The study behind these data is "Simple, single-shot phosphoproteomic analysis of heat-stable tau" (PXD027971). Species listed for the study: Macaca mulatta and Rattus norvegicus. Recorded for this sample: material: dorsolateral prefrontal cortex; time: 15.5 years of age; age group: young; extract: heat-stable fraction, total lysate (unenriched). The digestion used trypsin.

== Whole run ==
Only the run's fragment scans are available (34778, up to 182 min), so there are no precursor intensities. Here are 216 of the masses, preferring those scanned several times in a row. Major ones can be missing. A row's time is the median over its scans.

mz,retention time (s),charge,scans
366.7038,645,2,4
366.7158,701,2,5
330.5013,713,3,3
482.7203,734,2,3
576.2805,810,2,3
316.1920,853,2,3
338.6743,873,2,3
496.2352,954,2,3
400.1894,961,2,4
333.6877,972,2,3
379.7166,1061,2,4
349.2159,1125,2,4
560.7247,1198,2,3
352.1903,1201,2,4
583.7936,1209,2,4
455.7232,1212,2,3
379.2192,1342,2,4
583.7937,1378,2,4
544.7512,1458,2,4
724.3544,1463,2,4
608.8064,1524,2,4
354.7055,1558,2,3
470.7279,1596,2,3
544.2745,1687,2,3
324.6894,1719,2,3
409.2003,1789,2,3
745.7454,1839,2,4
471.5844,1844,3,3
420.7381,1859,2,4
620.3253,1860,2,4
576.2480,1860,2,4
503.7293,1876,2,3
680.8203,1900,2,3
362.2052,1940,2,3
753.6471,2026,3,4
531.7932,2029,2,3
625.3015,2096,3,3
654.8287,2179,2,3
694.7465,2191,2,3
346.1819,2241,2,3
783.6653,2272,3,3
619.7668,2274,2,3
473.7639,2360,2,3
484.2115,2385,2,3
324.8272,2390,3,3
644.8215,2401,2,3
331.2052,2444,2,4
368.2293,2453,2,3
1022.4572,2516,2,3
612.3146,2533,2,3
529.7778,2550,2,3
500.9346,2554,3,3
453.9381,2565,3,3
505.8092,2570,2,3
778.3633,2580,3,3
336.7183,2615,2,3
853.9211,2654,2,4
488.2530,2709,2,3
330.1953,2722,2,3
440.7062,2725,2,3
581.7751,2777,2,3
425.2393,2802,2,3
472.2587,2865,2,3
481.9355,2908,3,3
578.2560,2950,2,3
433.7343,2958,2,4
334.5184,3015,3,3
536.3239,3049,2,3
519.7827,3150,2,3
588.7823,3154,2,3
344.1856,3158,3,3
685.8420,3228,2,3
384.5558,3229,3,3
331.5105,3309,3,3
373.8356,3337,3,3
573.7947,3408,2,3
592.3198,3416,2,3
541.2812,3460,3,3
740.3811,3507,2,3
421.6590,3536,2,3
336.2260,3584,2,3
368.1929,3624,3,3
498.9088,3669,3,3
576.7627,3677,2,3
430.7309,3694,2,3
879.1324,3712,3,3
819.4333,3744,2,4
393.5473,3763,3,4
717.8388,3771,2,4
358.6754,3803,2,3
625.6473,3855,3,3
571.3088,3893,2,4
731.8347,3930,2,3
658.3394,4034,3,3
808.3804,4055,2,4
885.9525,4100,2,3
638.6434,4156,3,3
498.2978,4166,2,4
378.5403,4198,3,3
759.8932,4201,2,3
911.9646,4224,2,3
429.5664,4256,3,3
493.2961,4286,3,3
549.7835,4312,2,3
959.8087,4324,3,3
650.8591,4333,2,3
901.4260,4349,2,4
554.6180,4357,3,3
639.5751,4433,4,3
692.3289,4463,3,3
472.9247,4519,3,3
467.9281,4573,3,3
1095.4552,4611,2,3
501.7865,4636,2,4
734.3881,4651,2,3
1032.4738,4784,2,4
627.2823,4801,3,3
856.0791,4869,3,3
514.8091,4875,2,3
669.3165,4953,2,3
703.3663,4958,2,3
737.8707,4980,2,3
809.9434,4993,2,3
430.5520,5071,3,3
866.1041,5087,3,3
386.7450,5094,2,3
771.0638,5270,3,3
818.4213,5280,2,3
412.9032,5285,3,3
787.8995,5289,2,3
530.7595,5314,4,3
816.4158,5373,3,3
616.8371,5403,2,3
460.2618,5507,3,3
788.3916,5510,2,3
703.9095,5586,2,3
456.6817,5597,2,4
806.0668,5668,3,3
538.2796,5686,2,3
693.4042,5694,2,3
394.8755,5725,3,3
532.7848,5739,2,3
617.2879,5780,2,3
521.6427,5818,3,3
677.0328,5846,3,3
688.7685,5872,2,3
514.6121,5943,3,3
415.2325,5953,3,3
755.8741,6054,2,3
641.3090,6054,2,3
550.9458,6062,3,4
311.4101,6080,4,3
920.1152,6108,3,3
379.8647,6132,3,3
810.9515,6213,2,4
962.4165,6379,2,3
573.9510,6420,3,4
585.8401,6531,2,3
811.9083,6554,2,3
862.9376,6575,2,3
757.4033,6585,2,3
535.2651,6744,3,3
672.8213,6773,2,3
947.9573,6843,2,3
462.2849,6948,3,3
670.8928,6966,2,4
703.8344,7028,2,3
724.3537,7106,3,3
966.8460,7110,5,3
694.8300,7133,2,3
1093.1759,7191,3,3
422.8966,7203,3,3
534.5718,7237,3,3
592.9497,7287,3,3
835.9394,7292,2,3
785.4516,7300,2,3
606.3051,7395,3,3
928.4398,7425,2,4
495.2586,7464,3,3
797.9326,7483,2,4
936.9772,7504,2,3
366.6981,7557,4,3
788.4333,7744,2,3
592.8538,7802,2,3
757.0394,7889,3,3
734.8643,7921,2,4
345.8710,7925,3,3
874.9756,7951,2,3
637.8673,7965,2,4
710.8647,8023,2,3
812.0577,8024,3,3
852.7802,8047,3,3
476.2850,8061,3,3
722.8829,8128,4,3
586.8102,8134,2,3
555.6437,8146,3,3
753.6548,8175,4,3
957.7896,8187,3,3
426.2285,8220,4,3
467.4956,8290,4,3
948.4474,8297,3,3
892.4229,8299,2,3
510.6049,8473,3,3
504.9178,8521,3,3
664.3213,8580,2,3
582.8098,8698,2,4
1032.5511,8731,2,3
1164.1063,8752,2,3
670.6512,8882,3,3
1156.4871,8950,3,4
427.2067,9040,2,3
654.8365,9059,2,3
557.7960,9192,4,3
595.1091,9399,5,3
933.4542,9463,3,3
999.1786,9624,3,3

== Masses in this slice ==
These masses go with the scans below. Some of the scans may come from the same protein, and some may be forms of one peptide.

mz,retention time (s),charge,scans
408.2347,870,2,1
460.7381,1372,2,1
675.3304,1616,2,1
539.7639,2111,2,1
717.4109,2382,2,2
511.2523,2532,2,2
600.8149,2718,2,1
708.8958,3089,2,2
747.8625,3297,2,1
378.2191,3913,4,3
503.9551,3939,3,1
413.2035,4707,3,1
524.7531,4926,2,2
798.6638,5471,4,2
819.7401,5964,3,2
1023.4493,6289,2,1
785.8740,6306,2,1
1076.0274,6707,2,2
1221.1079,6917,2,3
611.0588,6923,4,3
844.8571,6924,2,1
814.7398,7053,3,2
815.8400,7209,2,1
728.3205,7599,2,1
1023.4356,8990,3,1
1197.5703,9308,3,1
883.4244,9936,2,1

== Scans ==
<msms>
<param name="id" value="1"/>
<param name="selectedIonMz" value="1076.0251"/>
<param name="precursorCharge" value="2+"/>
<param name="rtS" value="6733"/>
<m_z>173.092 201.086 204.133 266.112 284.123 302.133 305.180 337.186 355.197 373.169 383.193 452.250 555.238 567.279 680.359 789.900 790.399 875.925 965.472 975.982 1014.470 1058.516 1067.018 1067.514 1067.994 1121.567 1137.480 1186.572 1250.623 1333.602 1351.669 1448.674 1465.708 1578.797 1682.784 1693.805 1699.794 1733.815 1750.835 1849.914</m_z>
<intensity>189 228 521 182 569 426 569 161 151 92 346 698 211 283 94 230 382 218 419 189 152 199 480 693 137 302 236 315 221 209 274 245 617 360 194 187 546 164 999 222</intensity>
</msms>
Top candidate: Q[Deamidated]ATVGDINTERPGMLDFTGK (confidence 0.98)
From: Acyl-CoA-binding protein (DBI, A0A1D5QGH2)
What each peak is: a2 (173.092) | b2 (201.086) | y2 (204.133) | b3-H2O (284.123) | b3 (302.133) | y3 (305.180) | int. TVGD (373.169) | b4-H2O (383.193) | y4 (452.250) | b6-H2O (555.238) | y5 (567.279) | y6 (680.359) | y14++ (789.900) | y14++ isotope (790.399) | y16++ (875.925) | y9 (965.472) | y18++ (975.982) | p-H2O++ (1067.018) | p-NH3++ (1067.514) | y10 (1121.567) | b11 (1186.572) | y11 (1250.623) | y12 (1351.669) | y13-NH3 (1448.674) | y13 (1465.708) | y14 (1578.797) | b16-NH3 (1682.784) | y15 (1693.805) | b16 (1699.794) | y16-NH3 (1733.815) | y16 (1750.835) | y17 (1849.914)

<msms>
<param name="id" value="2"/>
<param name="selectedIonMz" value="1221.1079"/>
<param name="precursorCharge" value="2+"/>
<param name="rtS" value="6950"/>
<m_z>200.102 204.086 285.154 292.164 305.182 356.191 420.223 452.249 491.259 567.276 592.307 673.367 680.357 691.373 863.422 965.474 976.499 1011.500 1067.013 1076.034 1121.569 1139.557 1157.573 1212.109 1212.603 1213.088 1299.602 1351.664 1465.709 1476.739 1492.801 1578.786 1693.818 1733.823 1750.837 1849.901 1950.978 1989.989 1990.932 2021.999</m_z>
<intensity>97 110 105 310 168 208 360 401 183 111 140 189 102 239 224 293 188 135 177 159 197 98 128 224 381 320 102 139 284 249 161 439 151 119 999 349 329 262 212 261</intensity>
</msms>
Relative to scan 1, the neutral mass is about 290.17 Da heavier. Shared peaks include that scan's y9, y10, y12, y13, y14, y15, y16 and y17. Shifted by that mass: that scan's b2 to 491.259 (b4 here), b3 to 592.307 (b5 here), b11 to 1476.739 (b13 here).
Top candidate: YKQATVGDINTERPGMLDFTGK (confidence 0.99)
From: Acyl-CoA-binding protein (DBI, A0A1D5QGH2)
What each peak is: int. QA (200.102) | b2 (292.164) | y3 (305.182) | b3 (420.223) | y4 (452.249) | b4 (491.259) | y5 (567.276) | b5 (592.307) | b6-H2O (673.367) | y6 (680.357) | b6 (691.373) | b8 (863.422) | y9 (965.474) | b9 (976.499) | y19++ (1011.500) | y20-NH3++ (1067.013) | y10 (1121.569) | p-H2O++ (1212.109) | p-NH3++ (1212.603) | y12 (1351.664) | y13 (1465.709) | b13 (1476.739) | y14 (1578.786) | y15 (1693.818) | y16-NH3 (1733.823) | y16 (1750.837) | y17 (1849.901) | y19 (2021.999)

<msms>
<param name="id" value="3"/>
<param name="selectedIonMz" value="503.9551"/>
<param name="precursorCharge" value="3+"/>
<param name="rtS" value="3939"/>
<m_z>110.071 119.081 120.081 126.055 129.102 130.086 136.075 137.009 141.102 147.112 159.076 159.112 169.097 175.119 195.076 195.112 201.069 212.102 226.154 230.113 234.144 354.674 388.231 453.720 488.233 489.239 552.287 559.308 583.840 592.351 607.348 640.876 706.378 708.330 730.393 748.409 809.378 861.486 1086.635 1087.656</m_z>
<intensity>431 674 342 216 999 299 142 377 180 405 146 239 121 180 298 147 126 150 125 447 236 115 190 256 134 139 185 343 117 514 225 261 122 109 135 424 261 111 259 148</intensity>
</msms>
Top candidate: TQPPPKLPVGPNHK (confidence 0.99)
From: NADH dehydrogenase [ubiquinone] 1 alpha subcomplex subunit 7 (EGK_10039, A0A8J8XV89)
What each peak is: imm. H (110.071) | y1-H2O (129.102) | y1-NH3 (130.086) | y1 (147.112) | b2-H2O (212.102) | b2 (230.113) | y5 (552.287) | y11-NH3++ (583.840) | y11++ (592.351) | y12++ (640.876) | y7 (748.409) | y8 (861.486) | y10 (1086.635)

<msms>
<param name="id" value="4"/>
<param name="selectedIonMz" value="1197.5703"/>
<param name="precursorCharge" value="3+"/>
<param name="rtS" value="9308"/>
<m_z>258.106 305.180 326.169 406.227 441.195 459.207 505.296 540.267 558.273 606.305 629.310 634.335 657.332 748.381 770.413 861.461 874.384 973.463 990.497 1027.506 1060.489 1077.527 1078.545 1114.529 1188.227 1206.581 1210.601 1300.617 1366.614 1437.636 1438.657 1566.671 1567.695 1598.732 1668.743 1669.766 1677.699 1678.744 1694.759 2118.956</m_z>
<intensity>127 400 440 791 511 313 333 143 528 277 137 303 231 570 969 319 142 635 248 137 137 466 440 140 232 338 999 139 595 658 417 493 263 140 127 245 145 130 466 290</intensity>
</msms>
Top candidate: unknown

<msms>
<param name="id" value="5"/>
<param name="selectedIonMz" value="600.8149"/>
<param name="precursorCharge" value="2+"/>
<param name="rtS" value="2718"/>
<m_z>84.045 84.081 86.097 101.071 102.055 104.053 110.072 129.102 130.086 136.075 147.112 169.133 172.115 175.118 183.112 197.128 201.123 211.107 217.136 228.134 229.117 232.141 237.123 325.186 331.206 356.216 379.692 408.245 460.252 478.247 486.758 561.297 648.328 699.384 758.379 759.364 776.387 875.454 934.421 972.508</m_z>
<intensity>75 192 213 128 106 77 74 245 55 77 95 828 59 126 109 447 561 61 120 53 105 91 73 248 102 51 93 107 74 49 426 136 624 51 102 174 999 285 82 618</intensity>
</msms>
Top candidate: EVPVQSTEVGR (confidence 0.99)
From: LRR binding FLII interacting protein 1 (LRRFIP1, A0A5F8A9S6)
What each peak is: imm. E-H2O (84.045) | imm. Q (101.071) | a1 (102.055) | int. VP-CO (169.133) | y1 (175.118) | int. VP (197.128) | a2 (201.123) | b2-H2O (211.107) | int. VQ (228.134) | b2 (229.117) | y2 (232.141) | int. PVQ (325.186) | y3 (331.206) | y7-H2O++ (379.692) | y4 (460.252) | y9-NH3++ (478.247) | y9++ (486.758) | y5 (561.297) | y6 (648.328) | y7-H2O (758.379) | y7-NH3 (759.364) | y7 (776.387) | y8 (875.454) | y9 (972.508)

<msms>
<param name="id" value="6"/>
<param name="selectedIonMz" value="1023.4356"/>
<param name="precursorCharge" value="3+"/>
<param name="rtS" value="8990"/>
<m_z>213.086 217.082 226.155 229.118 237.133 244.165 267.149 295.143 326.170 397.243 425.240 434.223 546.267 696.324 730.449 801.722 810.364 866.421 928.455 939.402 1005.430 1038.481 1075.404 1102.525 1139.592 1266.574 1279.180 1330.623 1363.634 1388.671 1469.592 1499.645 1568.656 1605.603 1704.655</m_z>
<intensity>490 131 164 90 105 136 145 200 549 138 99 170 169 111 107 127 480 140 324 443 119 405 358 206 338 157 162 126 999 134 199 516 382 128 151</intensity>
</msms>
Top candidate: no reliable match

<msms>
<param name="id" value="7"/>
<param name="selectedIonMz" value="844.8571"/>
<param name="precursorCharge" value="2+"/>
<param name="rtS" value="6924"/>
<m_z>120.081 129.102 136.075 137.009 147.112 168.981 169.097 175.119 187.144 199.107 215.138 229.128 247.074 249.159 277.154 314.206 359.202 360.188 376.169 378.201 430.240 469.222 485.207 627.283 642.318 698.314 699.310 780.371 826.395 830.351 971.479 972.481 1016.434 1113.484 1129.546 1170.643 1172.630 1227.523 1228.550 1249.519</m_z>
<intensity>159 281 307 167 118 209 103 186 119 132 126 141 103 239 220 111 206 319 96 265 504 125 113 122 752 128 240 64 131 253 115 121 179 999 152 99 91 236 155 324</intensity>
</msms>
Top candidate: ASSSENPWMTEYMR (confidence 0.99)
From: Centriole, cilia and spindle associated protein (CCSAP, F6SB46)
What each peak is: imm. Y (136.075) | y1 (175.119) | y3 (469.222) | y5 (699.310) | y6 (830.351) | y7 (1016.434) | y8 (1113.484) | y9 (1227.523)

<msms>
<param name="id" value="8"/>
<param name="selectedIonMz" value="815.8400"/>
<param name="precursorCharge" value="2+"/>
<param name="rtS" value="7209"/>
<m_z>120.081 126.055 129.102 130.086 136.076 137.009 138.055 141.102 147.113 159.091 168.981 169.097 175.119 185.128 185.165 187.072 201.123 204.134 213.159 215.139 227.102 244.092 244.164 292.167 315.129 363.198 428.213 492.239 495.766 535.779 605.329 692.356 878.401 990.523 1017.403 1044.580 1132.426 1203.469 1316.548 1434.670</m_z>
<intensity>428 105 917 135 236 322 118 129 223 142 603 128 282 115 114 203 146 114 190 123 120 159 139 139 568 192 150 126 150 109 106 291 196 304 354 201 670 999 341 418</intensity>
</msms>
Top candidate: not identified

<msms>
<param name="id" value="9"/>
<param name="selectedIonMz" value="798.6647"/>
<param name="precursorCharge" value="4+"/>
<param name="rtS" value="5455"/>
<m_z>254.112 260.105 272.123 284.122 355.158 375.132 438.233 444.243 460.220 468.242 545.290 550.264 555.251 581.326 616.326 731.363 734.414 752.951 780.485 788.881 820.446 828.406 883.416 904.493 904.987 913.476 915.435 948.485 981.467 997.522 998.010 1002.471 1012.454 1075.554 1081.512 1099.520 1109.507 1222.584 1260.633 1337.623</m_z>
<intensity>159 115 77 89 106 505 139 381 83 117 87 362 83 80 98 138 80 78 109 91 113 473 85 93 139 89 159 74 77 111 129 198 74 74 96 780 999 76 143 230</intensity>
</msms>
Top candidate: ADPALLNNHSNLKPAPTAPAVPSSPDATPEAK (confidence 0.90)
From: BM88 antigen (EGK_05829, A0A8J8Y4J7)
What each peak is: int. PSS-H2O (254.112) | int. PSS (272.123) | b3 (284.122) | b4 (355.158) | int. PAPTA (438.233) | y4 (444.243) | b5 (468.242) | y5 (545.290) | y11++ (550.264) | b6 (581.326) | y6 (616.326) | y8 (828.406) | b18++ (913.476) | y9 (915.435) | b20++ (997.522) | y10 (1002.471) | y11-H2O (1081.512) | y11 (1099.520) | b12 (1260.633)

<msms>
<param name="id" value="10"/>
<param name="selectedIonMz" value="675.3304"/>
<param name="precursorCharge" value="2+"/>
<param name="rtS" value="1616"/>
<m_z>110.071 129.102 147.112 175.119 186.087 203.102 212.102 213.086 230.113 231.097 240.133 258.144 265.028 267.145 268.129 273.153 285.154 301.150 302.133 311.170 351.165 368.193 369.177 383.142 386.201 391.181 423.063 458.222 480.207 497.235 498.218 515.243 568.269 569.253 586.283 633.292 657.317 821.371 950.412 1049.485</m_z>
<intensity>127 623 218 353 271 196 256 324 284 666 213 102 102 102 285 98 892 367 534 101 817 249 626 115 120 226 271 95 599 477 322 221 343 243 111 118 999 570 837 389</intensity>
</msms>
Top candidate: no confident match

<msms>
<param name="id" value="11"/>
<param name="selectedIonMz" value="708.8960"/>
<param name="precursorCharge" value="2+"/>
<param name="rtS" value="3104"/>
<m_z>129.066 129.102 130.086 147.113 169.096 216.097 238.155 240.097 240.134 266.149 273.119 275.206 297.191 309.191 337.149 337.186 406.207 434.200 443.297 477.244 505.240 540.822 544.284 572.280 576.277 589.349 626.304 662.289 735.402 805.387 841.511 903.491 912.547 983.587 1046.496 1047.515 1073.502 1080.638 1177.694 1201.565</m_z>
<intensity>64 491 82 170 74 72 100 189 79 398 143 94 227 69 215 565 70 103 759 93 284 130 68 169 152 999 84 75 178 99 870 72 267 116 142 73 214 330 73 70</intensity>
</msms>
Top candidate: [Gln->pyro-Glu]-QQPPAAPTTVPAKK (confidence 0.99)
From: BM88 antigen (EGK_05829, A0A8J8Y4J7)
What each peak is: y1-H2O (129.102) | y1-NH3 (130.086) | y1 (147.113) | int. PA (169.096) | b2 (240.097) | int. PAA (240.134) | int. PPA (266.149) | y2 (275.206) | int. PAK (297.191) | b3 (337.149) | int. PPAA (337.186) | a4 (406.207) | b4 (434.200) | y4 (443.297) | a5 (477.244) | b5 (505.240) | y11++ (540.822) | b6 (576.277) | y12++ (589.349) | y8 (841.511) | y9 (912.547) | y10 (983.587) | y11 (1080.638) | y12 (1177.694)

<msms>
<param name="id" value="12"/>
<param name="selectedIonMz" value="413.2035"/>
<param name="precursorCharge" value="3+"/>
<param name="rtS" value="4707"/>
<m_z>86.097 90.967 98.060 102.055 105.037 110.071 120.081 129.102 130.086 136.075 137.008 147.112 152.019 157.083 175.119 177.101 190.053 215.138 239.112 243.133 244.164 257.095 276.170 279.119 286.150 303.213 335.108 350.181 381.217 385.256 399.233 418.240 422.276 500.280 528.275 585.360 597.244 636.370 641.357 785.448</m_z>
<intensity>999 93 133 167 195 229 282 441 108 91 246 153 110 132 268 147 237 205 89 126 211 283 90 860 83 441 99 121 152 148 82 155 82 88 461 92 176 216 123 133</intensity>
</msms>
Top candidate: unknown

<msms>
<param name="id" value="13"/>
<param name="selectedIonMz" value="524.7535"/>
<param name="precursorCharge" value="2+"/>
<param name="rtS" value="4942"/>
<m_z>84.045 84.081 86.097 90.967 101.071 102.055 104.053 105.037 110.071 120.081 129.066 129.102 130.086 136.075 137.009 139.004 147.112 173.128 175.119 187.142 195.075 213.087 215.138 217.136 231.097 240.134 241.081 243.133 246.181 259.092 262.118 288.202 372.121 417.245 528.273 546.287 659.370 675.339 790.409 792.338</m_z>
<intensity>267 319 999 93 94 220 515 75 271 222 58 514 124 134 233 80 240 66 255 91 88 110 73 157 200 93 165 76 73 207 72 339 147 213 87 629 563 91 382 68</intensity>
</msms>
Top candidate: EEMLEEIR (confidence 0.99)
From: a variant or close relative of LRR binding FLII interacting protein 1 (LRRFIP1, A0A5F8A9S6)
What each peak is: imm. E-H2O (84.045) | imm. L/I (86.097) | a1 (102.055) | imm. M (104.053) | y1 (175.119) | int. LE-CO (215.138) | a2 (231.097) | b2-H2O (241.081) | int. LE (243.133) | b2 (259.092) | y2 (288.202) | b3-H2O (372.121) | y3 (417.245) | y4-H2O (528.273) | y4 (546.287) | y5 (659.370) | y6 (790.409)

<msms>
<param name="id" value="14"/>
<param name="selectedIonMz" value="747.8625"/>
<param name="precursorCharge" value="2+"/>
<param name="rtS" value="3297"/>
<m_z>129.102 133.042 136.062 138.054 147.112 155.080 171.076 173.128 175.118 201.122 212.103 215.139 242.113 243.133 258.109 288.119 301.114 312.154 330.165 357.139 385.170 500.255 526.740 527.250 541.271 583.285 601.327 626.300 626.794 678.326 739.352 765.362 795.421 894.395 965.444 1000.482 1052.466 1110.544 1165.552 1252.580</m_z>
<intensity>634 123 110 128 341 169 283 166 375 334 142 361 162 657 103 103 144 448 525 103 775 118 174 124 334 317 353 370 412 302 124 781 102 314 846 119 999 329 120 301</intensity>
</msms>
Top candidate: LESLSAESHRPPGD (confidence 0.99)
From: Adenylyl cyclase-associated protein (CAP2, H9FNR6)
What each peak is: int. PG (155.080) | int. SL-CO (173.128) | int. SL (201.122) | a2 (215.139) | b2 (243.133) | y3 (288.119) | b3-H2O (312.154) | b3 (330.165) | y4 (385.170) | y10++ (526.740) | y5 (541.271) | y11++ (583.285) | b6 (601.327) | y12++ (626.794) | y6 (678.326) | p-NH3++ (739.352) | y7 (765.362) | y8 (894.395) | y9 (965.444) | y10 (1052.466) | b10 (1110.544) | y11 (1165.552) | y12 (1252.580)

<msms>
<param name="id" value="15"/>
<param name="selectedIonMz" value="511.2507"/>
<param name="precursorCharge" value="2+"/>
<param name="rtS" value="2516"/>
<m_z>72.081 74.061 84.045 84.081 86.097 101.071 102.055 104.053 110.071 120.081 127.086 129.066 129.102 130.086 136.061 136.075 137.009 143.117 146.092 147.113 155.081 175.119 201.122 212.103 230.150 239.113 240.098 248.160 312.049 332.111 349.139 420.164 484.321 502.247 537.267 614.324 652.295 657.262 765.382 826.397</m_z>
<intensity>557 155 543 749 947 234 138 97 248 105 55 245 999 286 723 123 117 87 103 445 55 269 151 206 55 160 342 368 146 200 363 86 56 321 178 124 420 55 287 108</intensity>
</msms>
Top candidate: QQLDSCVTK (confidence 0.99)
From: Protein FAM136A (FAM136A, H9G0Y4)
What each peak is: imm. V (72.081) | imm. T (74.061) | imm. Q-NH3 (84.045) | imm. K-NH3 (84.081) | imm. L/I (86.097) | a1 (101.071) | y1-H2O (129.102) | y1-NH3 (130.086) | y1 (147.113) | int. VT (201.122) | y2-H2O (230.150) | b2-H2O (239.113) | b2-NH3 (240.098) | y2 (248.160) | p-H2O++ (502.247) | y5 (537.267) | y6 (652.295) | b6-H2O (657.262) | y7 (765.382)

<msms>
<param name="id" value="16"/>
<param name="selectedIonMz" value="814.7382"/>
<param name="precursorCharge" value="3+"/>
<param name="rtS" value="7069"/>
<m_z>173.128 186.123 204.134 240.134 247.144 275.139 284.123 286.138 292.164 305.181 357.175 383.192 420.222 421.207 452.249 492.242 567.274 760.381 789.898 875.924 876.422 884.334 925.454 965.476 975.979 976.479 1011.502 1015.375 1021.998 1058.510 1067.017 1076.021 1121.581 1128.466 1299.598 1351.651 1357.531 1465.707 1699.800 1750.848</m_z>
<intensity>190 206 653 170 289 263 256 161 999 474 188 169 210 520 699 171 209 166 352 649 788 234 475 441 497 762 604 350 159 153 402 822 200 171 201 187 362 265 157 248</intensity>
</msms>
Relative to scan 2, the neutral mass is about 0.99 Da heavier. Shared peaks include scan 2's y4, y5, y9, y10, y12, y13, y16 and y19++. Shifted by that mass: that scan's b3 to 421.207, b4 to 492.242.
Top candidate: YKQ[Deamidated]ATVGDINTERPGMLDFTGK (confidence 0.98)
From: Acyl-CoA-binding protein (DBI, A0A1D5QGH2)
What each peak is: y2-H2O (186.123) | y2 (204.134) | b2-NH3 (275.139) | int. GDI (286.138) | b2 (292.164) | y3 (305.181) | b3 (421.207) | y4 (452.249) | b4 (492.242) | y5 (567.274) | y21+++ (760.381) | y14++ (789.898) | y16++ (875.924) | y16++ isotope (876.422) | y17++ (925.454) | y9 (965.476) | y18++ (975.979) | y18++ isotope (976.479) | y19++ (1011.502) | y20-H2O++ (1067.017) | y20++ (1076.021) | y10 (1121.581) | y12 (1351.651) | y13 (1465.707) | y16 (1750.848)

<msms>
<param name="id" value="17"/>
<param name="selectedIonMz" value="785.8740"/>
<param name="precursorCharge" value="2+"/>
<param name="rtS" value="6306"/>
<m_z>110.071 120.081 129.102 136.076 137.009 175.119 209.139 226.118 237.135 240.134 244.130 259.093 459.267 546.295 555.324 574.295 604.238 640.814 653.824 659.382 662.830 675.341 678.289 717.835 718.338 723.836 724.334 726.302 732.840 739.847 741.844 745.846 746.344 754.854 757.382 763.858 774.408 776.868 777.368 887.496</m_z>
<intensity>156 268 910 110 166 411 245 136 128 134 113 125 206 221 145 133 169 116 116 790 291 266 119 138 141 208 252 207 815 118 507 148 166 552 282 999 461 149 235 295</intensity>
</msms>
Top candidate: no confident match

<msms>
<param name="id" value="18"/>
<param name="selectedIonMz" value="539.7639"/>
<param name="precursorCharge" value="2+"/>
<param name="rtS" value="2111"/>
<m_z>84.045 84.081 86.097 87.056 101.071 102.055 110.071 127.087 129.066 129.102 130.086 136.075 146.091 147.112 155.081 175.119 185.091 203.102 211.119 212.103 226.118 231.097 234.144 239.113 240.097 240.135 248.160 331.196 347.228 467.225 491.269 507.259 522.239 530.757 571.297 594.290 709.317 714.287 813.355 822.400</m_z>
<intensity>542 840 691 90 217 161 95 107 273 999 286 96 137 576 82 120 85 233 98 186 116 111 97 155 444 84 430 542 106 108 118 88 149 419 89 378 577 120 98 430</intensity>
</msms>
Relative to scan 15, this peptide measures about 57.03 Da heavier. The peaks in common include scan 15's y1 and y2. Moved by the same mass: that scan's y5 to 594.290, y6 to 709.317, y7 to 822.400.
Top candidate: QQLDSC[Carbamidomethyl]VTK (confidence 0.99)
From: Protein FAM136A (FAM136A, H9G0Y4)
What each peak is: imm. Q-NH3 (84.045) | imm. K-NH3 (84.081) | imm. L/I (86.097) | a1 (101.071) | y1-H2O (129.102) | y1-NH3 (130.086) | y1 (147.112) | b2-H2O (239.113) | b2-NH3 (240.097) | y2 (248.160) | y3 (347.228) | b4-H2O (467.225) | y4 (507.259) | p-H2O++ (530.757) | y5 (594.290) | y6 (709.317) | b6-H2O (714.287) | b7-H2O (813.355) | y7 (822.400)

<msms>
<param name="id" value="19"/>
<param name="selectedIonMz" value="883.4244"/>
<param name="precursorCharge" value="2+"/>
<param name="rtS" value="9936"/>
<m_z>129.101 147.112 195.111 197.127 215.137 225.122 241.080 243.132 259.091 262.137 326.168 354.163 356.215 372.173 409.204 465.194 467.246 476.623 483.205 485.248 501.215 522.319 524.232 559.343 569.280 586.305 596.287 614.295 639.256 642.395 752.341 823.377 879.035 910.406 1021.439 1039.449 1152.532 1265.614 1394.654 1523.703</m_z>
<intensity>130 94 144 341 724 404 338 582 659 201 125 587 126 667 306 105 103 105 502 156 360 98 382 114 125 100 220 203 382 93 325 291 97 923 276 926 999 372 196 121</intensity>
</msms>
Top candidate: ELEELLESALDDFDK (confidence 0.99)
From: Peroxisomal biogenesis factor 19 (Pex19, Q9QYU1, Rattus norvegicus)
What each peak is: y1-H2O (129.101) | y1 (147.112) | a2 (215.137) | b2-H2O (225.122) | int. EE-H2O (241.080) | b2 (243.132) | int. EE (259.091) | y2 (262.137) | b3-H2O (354.163) | int. ELL (356.215) | b3 (372.173) | y3 (409.204) | b4-H2O (483.205) | b4 (501.215) | y4 (524.232) | a5 (586.305) | b5-H2O (596.287) | b5 (614.295) | y5 (639.256) | y6 (752.341) | y7 (823.377) | y8 (910.406) | y9-H2O (1021.439) | y9 (1039.449) | y10 (1152.532) | y11 (1265.614) | y12 (1394.654) | y13 (1523.703)

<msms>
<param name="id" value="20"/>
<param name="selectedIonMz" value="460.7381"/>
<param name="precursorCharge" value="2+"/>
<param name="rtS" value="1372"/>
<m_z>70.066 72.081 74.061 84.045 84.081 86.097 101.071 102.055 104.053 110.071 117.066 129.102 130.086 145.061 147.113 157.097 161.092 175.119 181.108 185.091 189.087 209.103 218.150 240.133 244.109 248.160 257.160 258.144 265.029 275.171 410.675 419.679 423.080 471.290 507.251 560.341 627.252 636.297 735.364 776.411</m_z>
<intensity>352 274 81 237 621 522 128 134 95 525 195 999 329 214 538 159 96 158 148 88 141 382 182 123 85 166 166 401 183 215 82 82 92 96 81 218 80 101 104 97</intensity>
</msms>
Top candidate: SGSEAQITK (confidence 0.99)
From: Trans-golgi network protein 2 (TGOLN2, A0A1D5QHS8)
What each peak is: imm. T (74.061) | imm. E-H2O (84.045) | imm. K-NH3 (84.081) | imm. L/I (86.097) | imm. Q (101.071) | imm. E (102.055) | a2 (117.066) | y1-H2O (129.102) | y1-NH3 (130.086) | b2 (145.061) | y1 (147.113) | y2 (248.160) | y4-H2O (471.290) | y5 (560.341) | y7 (776.411)

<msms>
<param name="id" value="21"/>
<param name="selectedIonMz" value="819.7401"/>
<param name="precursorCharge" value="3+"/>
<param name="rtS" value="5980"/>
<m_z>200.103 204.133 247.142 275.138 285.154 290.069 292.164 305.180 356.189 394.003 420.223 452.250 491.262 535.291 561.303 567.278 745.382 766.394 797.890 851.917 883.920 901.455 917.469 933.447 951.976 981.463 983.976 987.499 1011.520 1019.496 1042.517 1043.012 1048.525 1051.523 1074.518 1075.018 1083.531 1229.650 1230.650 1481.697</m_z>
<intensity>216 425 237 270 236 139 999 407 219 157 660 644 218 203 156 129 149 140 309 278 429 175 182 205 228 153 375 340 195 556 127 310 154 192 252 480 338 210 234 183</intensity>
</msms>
Compared with scan 2, this peptide measures about 16.00 Da heavier. The peaks in common include scan 2's b2, b3, b4, y3, y4 and y5. Shifted by that mass, divided by the ion's charge: scan 2's y9 to 981.463, y13 to 1481.697, y19++ to 1019.496.
Top candidate: YKQATVGDINTERPGM[Oxidation]LDFTGK (confidence 0.99)
From: Acyl-CoA-binding protein (DBI, A0A1D5QGH2)
What each peak is: int. QA (200.103) | y2 (204.133) | b2-NH3 (275.138) | b2 (292.164) | y3 (305.180) | b3 (420.223) | y4 (452.250) | b4 (491.262) | y5 (567.278) | y14++ (797.890) | y16-CH4SO++ (851.917) | y16++ (883.920) | y17-CH4SO++ (901.455) | y9-CH4SO (917.469) | y17++ (933.447) | y18-CH4SO++ (951.976) | y9 (981.463) | y18++ (983.976) | y19-CH4SO++ (987.499) | y19++ (1019.496) | y20-CH4SO++ (1051.523) | y20-H2O++ (1074.518) | y20-NH3++ (1075.018) | y20++ (1083.531) | y13 (1481.697)

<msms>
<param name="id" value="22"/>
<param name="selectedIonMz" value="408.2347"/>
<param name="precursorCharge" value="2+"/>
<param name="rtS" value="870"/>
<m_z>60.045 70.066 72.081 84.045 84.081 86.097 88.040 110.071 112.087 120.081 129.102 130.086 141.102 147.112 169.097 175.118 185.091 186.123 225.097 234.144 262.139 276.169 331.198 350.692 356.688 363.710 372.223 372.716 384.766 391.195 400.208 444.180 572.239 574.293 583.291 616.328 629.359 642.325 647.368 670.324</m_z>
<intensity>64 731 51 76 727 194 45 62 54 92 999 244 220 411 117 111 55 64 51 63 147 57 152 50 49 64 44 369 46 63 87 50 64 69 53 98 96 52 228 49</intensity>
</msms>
Top candidate: APSTKPSK (confidence 0.98)
From: BM88 antigen (EGK_05829, A0A8J8Y4J7)
What each peak is: imm. S (60.045) | imm. P (70.066) | imm. K-NH3 (84.081) | y1-H2O (129.102) | y1-NH3 (130.086) | a2 (141.102) | y1 (147.112) | b2 (169.097) | int. PS (185.091) | y2 (234.144) | y3 (331.198) | y7-H2O++ (363.710) | y7++ (372.716) | y6-H2O (629.359) | y6 (647.368)

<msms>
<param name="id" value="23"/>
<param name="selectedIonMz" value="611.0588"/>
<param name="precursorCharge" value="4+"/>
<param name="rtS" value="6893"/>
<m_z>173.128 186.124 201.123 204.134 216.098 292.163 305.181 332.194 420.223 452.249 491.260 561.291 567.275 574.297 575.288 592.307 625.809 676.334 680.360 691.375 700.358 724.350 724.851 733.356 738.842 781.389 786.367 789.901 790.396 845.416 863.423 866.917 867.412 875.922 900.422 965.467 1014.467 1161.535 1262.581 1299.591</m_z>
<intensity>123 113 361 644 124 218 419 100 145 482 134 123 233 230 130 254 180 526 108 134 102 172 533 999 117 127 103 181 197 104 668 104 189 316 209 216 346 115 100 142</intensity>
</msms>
Same neutral mass as scan 2, in a different charge state. Shared peaks include that scan's b5, b6, b8, y3, y4, y5, y6 and y9.
Top candidate: YKQATVGDINTERPGMLDFTGK (confidence 0.99)
From: Acyl-CoA-binding protein (DBI, A0A1D5QGH2)
What each peak is: int. TV-CO (173.128) | y2-H2O (186.124) | int. TV (201.123) | y2 (204.134) | int. NT (216.098) | b2 (292.163) | y3 (305.181) | b3 (420.223) | y4 (452.249) | b4 (491.260) | y10++ (561.291) | y5 (567.275) | b5-H2O (574.297) | b5 (592.307) | y11++ (625.809) | y12++ (676.334) | y6 (680.360) | b6 (691.375) | y13-H2O++ (724.350) | y13++ (733.356) | y14-NH3++ (781.389) | y14++ (789.901) | y14++ isotope (790.396) | b8-H2O (845.416) | b8 (863.423) | y16-H2O++ (866.917) | y16-NH3++ (867.412) | y16++ (875.922) | y9 (965.467)

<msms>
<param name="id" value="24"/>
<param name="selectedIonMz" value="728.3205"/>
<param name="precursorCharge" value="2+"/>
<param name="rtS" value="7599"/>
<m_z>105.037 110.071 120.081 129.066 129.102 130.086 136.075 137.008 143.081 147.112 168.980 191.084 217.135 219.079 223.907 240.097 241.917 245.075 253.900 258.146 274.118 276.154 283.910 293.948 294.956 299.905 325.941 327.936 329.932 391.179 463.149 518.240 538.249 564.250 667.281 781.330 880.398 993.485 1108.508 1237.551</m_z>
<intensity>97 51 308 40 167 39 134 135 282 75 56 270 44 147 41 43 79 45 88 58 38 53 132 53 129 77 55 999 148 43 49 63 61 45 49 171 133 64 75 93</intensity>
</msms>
Top candidate: SMEDLVNEFDEK (confidence 0.99)
From: Fasciculation and elongation protein zeta-1 (Fez1, P97577, Rattus norvegicus)
What each peak is: imm. F (120.081) | y1-H2O (129.102) | y1-NH3 (130.086) | y1 (147.112) | a2 (191.084) | b2 (219.079) | y2-H2O (258.146) | y2 (276.154) | y3 (391.179) | b4 (463.149) | y4 (538.249) | y6 (781.330) | y7 (880.398) | y8 (993.485) | y9 (1108.508) | y10 (1237.551)

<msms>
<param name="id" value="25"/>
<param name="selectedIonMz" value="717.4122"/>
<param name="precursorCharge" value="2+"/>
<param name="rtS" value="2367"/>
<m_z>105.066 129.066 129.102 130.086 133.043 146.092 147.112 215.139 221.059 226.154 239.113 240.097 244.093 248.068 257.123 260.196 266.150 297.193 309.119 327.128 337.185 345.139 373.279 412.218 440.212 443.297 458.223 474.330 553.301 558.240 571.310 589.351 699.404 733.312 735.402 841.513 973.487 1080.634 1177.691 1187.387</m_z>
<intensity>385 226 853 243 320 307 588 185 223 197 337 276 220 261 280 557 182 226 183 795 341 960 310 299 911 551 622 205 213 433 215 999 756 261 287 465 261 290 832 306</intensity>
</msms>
Compared with scan 11, this peptide measures about 17.03 Da heavier. The peaks in common include scan 11's y1, y4, y8, y11, y12 and y12++. Shifted by that mass: that scan's b2 to 257.123.
Top candidate: QQPPAAPTTVPAKK (confidence 0.90)
From: BM88 antigen (EGK_05829, A0A8J8Y4J7)
What each peak is: y1-H2O (129.102) | y1-NH3 (130.086) | y1 (147.112) | b2-H2O (239.113) | b2-NH3 (240.097) | b2 (257.123) | int. PPA (266.150) | int. PAK (297.193) | int. PPAA (337.185) | y4 (443.297) | y12++ (589.351) | y8 (841.513) | y11 (1080.634) | y12 (1177.691)

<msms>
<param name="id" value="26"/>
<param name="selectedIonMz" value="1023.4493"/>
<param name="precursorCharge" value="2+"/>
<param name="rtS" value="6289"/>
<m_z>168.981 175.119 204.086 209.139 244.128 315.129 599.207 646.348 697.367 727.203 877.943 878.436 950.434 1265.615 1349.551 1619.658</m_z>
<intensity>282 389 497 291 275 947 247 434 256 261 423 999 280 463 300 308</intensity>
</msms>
Top candidate: no reliable match

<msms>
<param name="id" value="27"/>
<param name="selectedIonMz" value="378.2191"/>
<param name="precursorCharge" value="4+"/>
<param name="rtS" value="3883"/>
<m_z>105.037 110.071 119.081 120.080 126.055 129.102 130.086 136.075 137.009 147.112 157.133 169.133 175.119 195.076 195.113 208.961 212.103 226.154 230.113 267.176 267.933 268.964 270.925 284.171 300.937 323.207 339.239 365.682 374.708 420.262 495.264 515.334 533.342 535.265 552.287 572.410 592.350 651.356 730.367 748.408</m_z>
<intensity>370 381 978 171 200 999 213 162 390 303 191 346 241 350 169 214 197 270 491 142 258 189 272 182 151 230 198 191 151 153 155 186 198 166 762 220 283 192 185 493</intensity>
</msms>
The same neutral mass as scan 3, in a different charge state. Recurring here: that scan's b2, y1, y5, y7 and y11++.
Top candidate: TQPPPKLPVGPNHK (confidence 0.99)
From: NADH dehydrogenase [ubiquinone] 1 alpha subcomplex subunit 7 (EGK_10039, A0A8J8XV89)
What each peak is: imm. H (110.071) | y1-H2O (129.102) | y1-NH3 (130.086) | y1 (147.112) | b2-H2O (212.103) | b2 (230.113) | y2 (284.171) | int. PPK (323.207) | int. PKL (339.239) | y7++ (374.708) | int. PPPK (420.262) | y4 (495.264) | int. PPPKL (533.342) | y5-NH3 (535.265) | y5 (552.287) | y11++ (592.350) | y6 (651.356) | y7 (748.408)

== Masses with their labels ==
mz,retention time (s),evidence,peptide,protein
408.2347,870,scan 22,APSTKPSK,BM88 antigen (A0A8J8Y4J7)
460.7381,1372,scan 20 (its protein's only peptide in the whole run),SGSEAQITK,TGOLN2 (rests on one peptide)
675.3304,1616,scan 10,unassigned,-
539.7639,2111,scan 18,QQLDSC[Carbamidomethyl]VTK,FAM136A
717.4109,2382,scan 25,QQPPAAPTTVPAKK,BM88 antigen (A0A8J8Y4J7)
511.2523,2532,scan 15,QQLDSCVTK,FAM136A
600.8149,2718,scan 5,EVPVQSTEVGR,LRRFIP1
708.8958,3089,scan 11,[Gln->pyro-Glu]-QQPPAAPTTVPAKK,BM88 antigen (A0A8J8Y4J7)
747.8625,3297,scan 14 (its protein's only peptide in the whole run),LESLSAESHRPPGD,CAP2 (rests on one peptide)
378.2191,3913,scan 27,TQPPPKLPVGPNHK,NADH dehydrogenase [ubiquinone] 1 alpha subcomplex subunit 7 (A0A8J8XV89)
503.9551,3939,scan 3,TQPPPKLPVGPNHK,NADH dehydrogenase [ubiquinone] 1 alpha subcomplex subunit 7 (A0A8J8XV89)
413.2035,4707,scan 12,unassigned,-
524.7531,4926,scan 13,EEMLEEIR,a variant or close relative of LRRFIP1
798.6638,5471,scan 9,ADPALLNNHSNLKPAPTAPAVPSSPDATPEAK,BM88 antigen (A0A8J8Y4J7)
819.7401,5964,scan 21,YKQATVGDINTERPGM[Oxidation]LDFTGK,DBI
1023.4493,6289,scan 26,unassigned,-
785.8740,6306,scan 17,unassigned,-
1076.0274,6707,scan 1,Q[Deamidated]ATVGDINTERPGMLDFTGK,DBI
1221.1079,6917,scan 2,YKQATVGDINTERPGMLDFTGK,DBI
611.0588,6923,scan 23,YKQATVGDINTERPGMLDFTGK,DBI
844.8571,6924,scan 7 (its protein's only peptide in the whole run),ASSSENPWMTEYMR,CCSAP (rests on one peptide)
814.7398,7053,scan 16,YKQ[Deamidated]ATVGDINTERPGMLDFTGK,DBI
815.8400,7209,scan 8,unassigned,-
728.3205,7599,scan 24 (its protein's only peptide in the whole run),SMEDLVNEFDEK,Fez1 (rests on one peptide)
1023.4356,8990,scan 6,unassigned,-
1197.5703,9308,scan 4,unassigned,-
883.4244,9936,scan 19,ELEELLESALDDFDK,Pex19

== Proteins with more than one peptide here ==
- Scans 1, 2, 16, 21 and 23: 2 peptides of Acyl-CoA-binding protein (DBI, A0A1D5QGH2). These scans cover residues 92-113 of its 147 residues.
- Scans 5 and 13: 2 peptides of LRR binding FLII interacting protein 1 (LRRFIP1, A0A5F8A9S6) or of its close relatives.
- Scans 9, 11, 22 and 25: 3 peptides of BM88 antigen (EGK_05829, A0A8J8Y4J7). These scans cover residues 34-41, 49-62 and 67-98 of its 152 residues.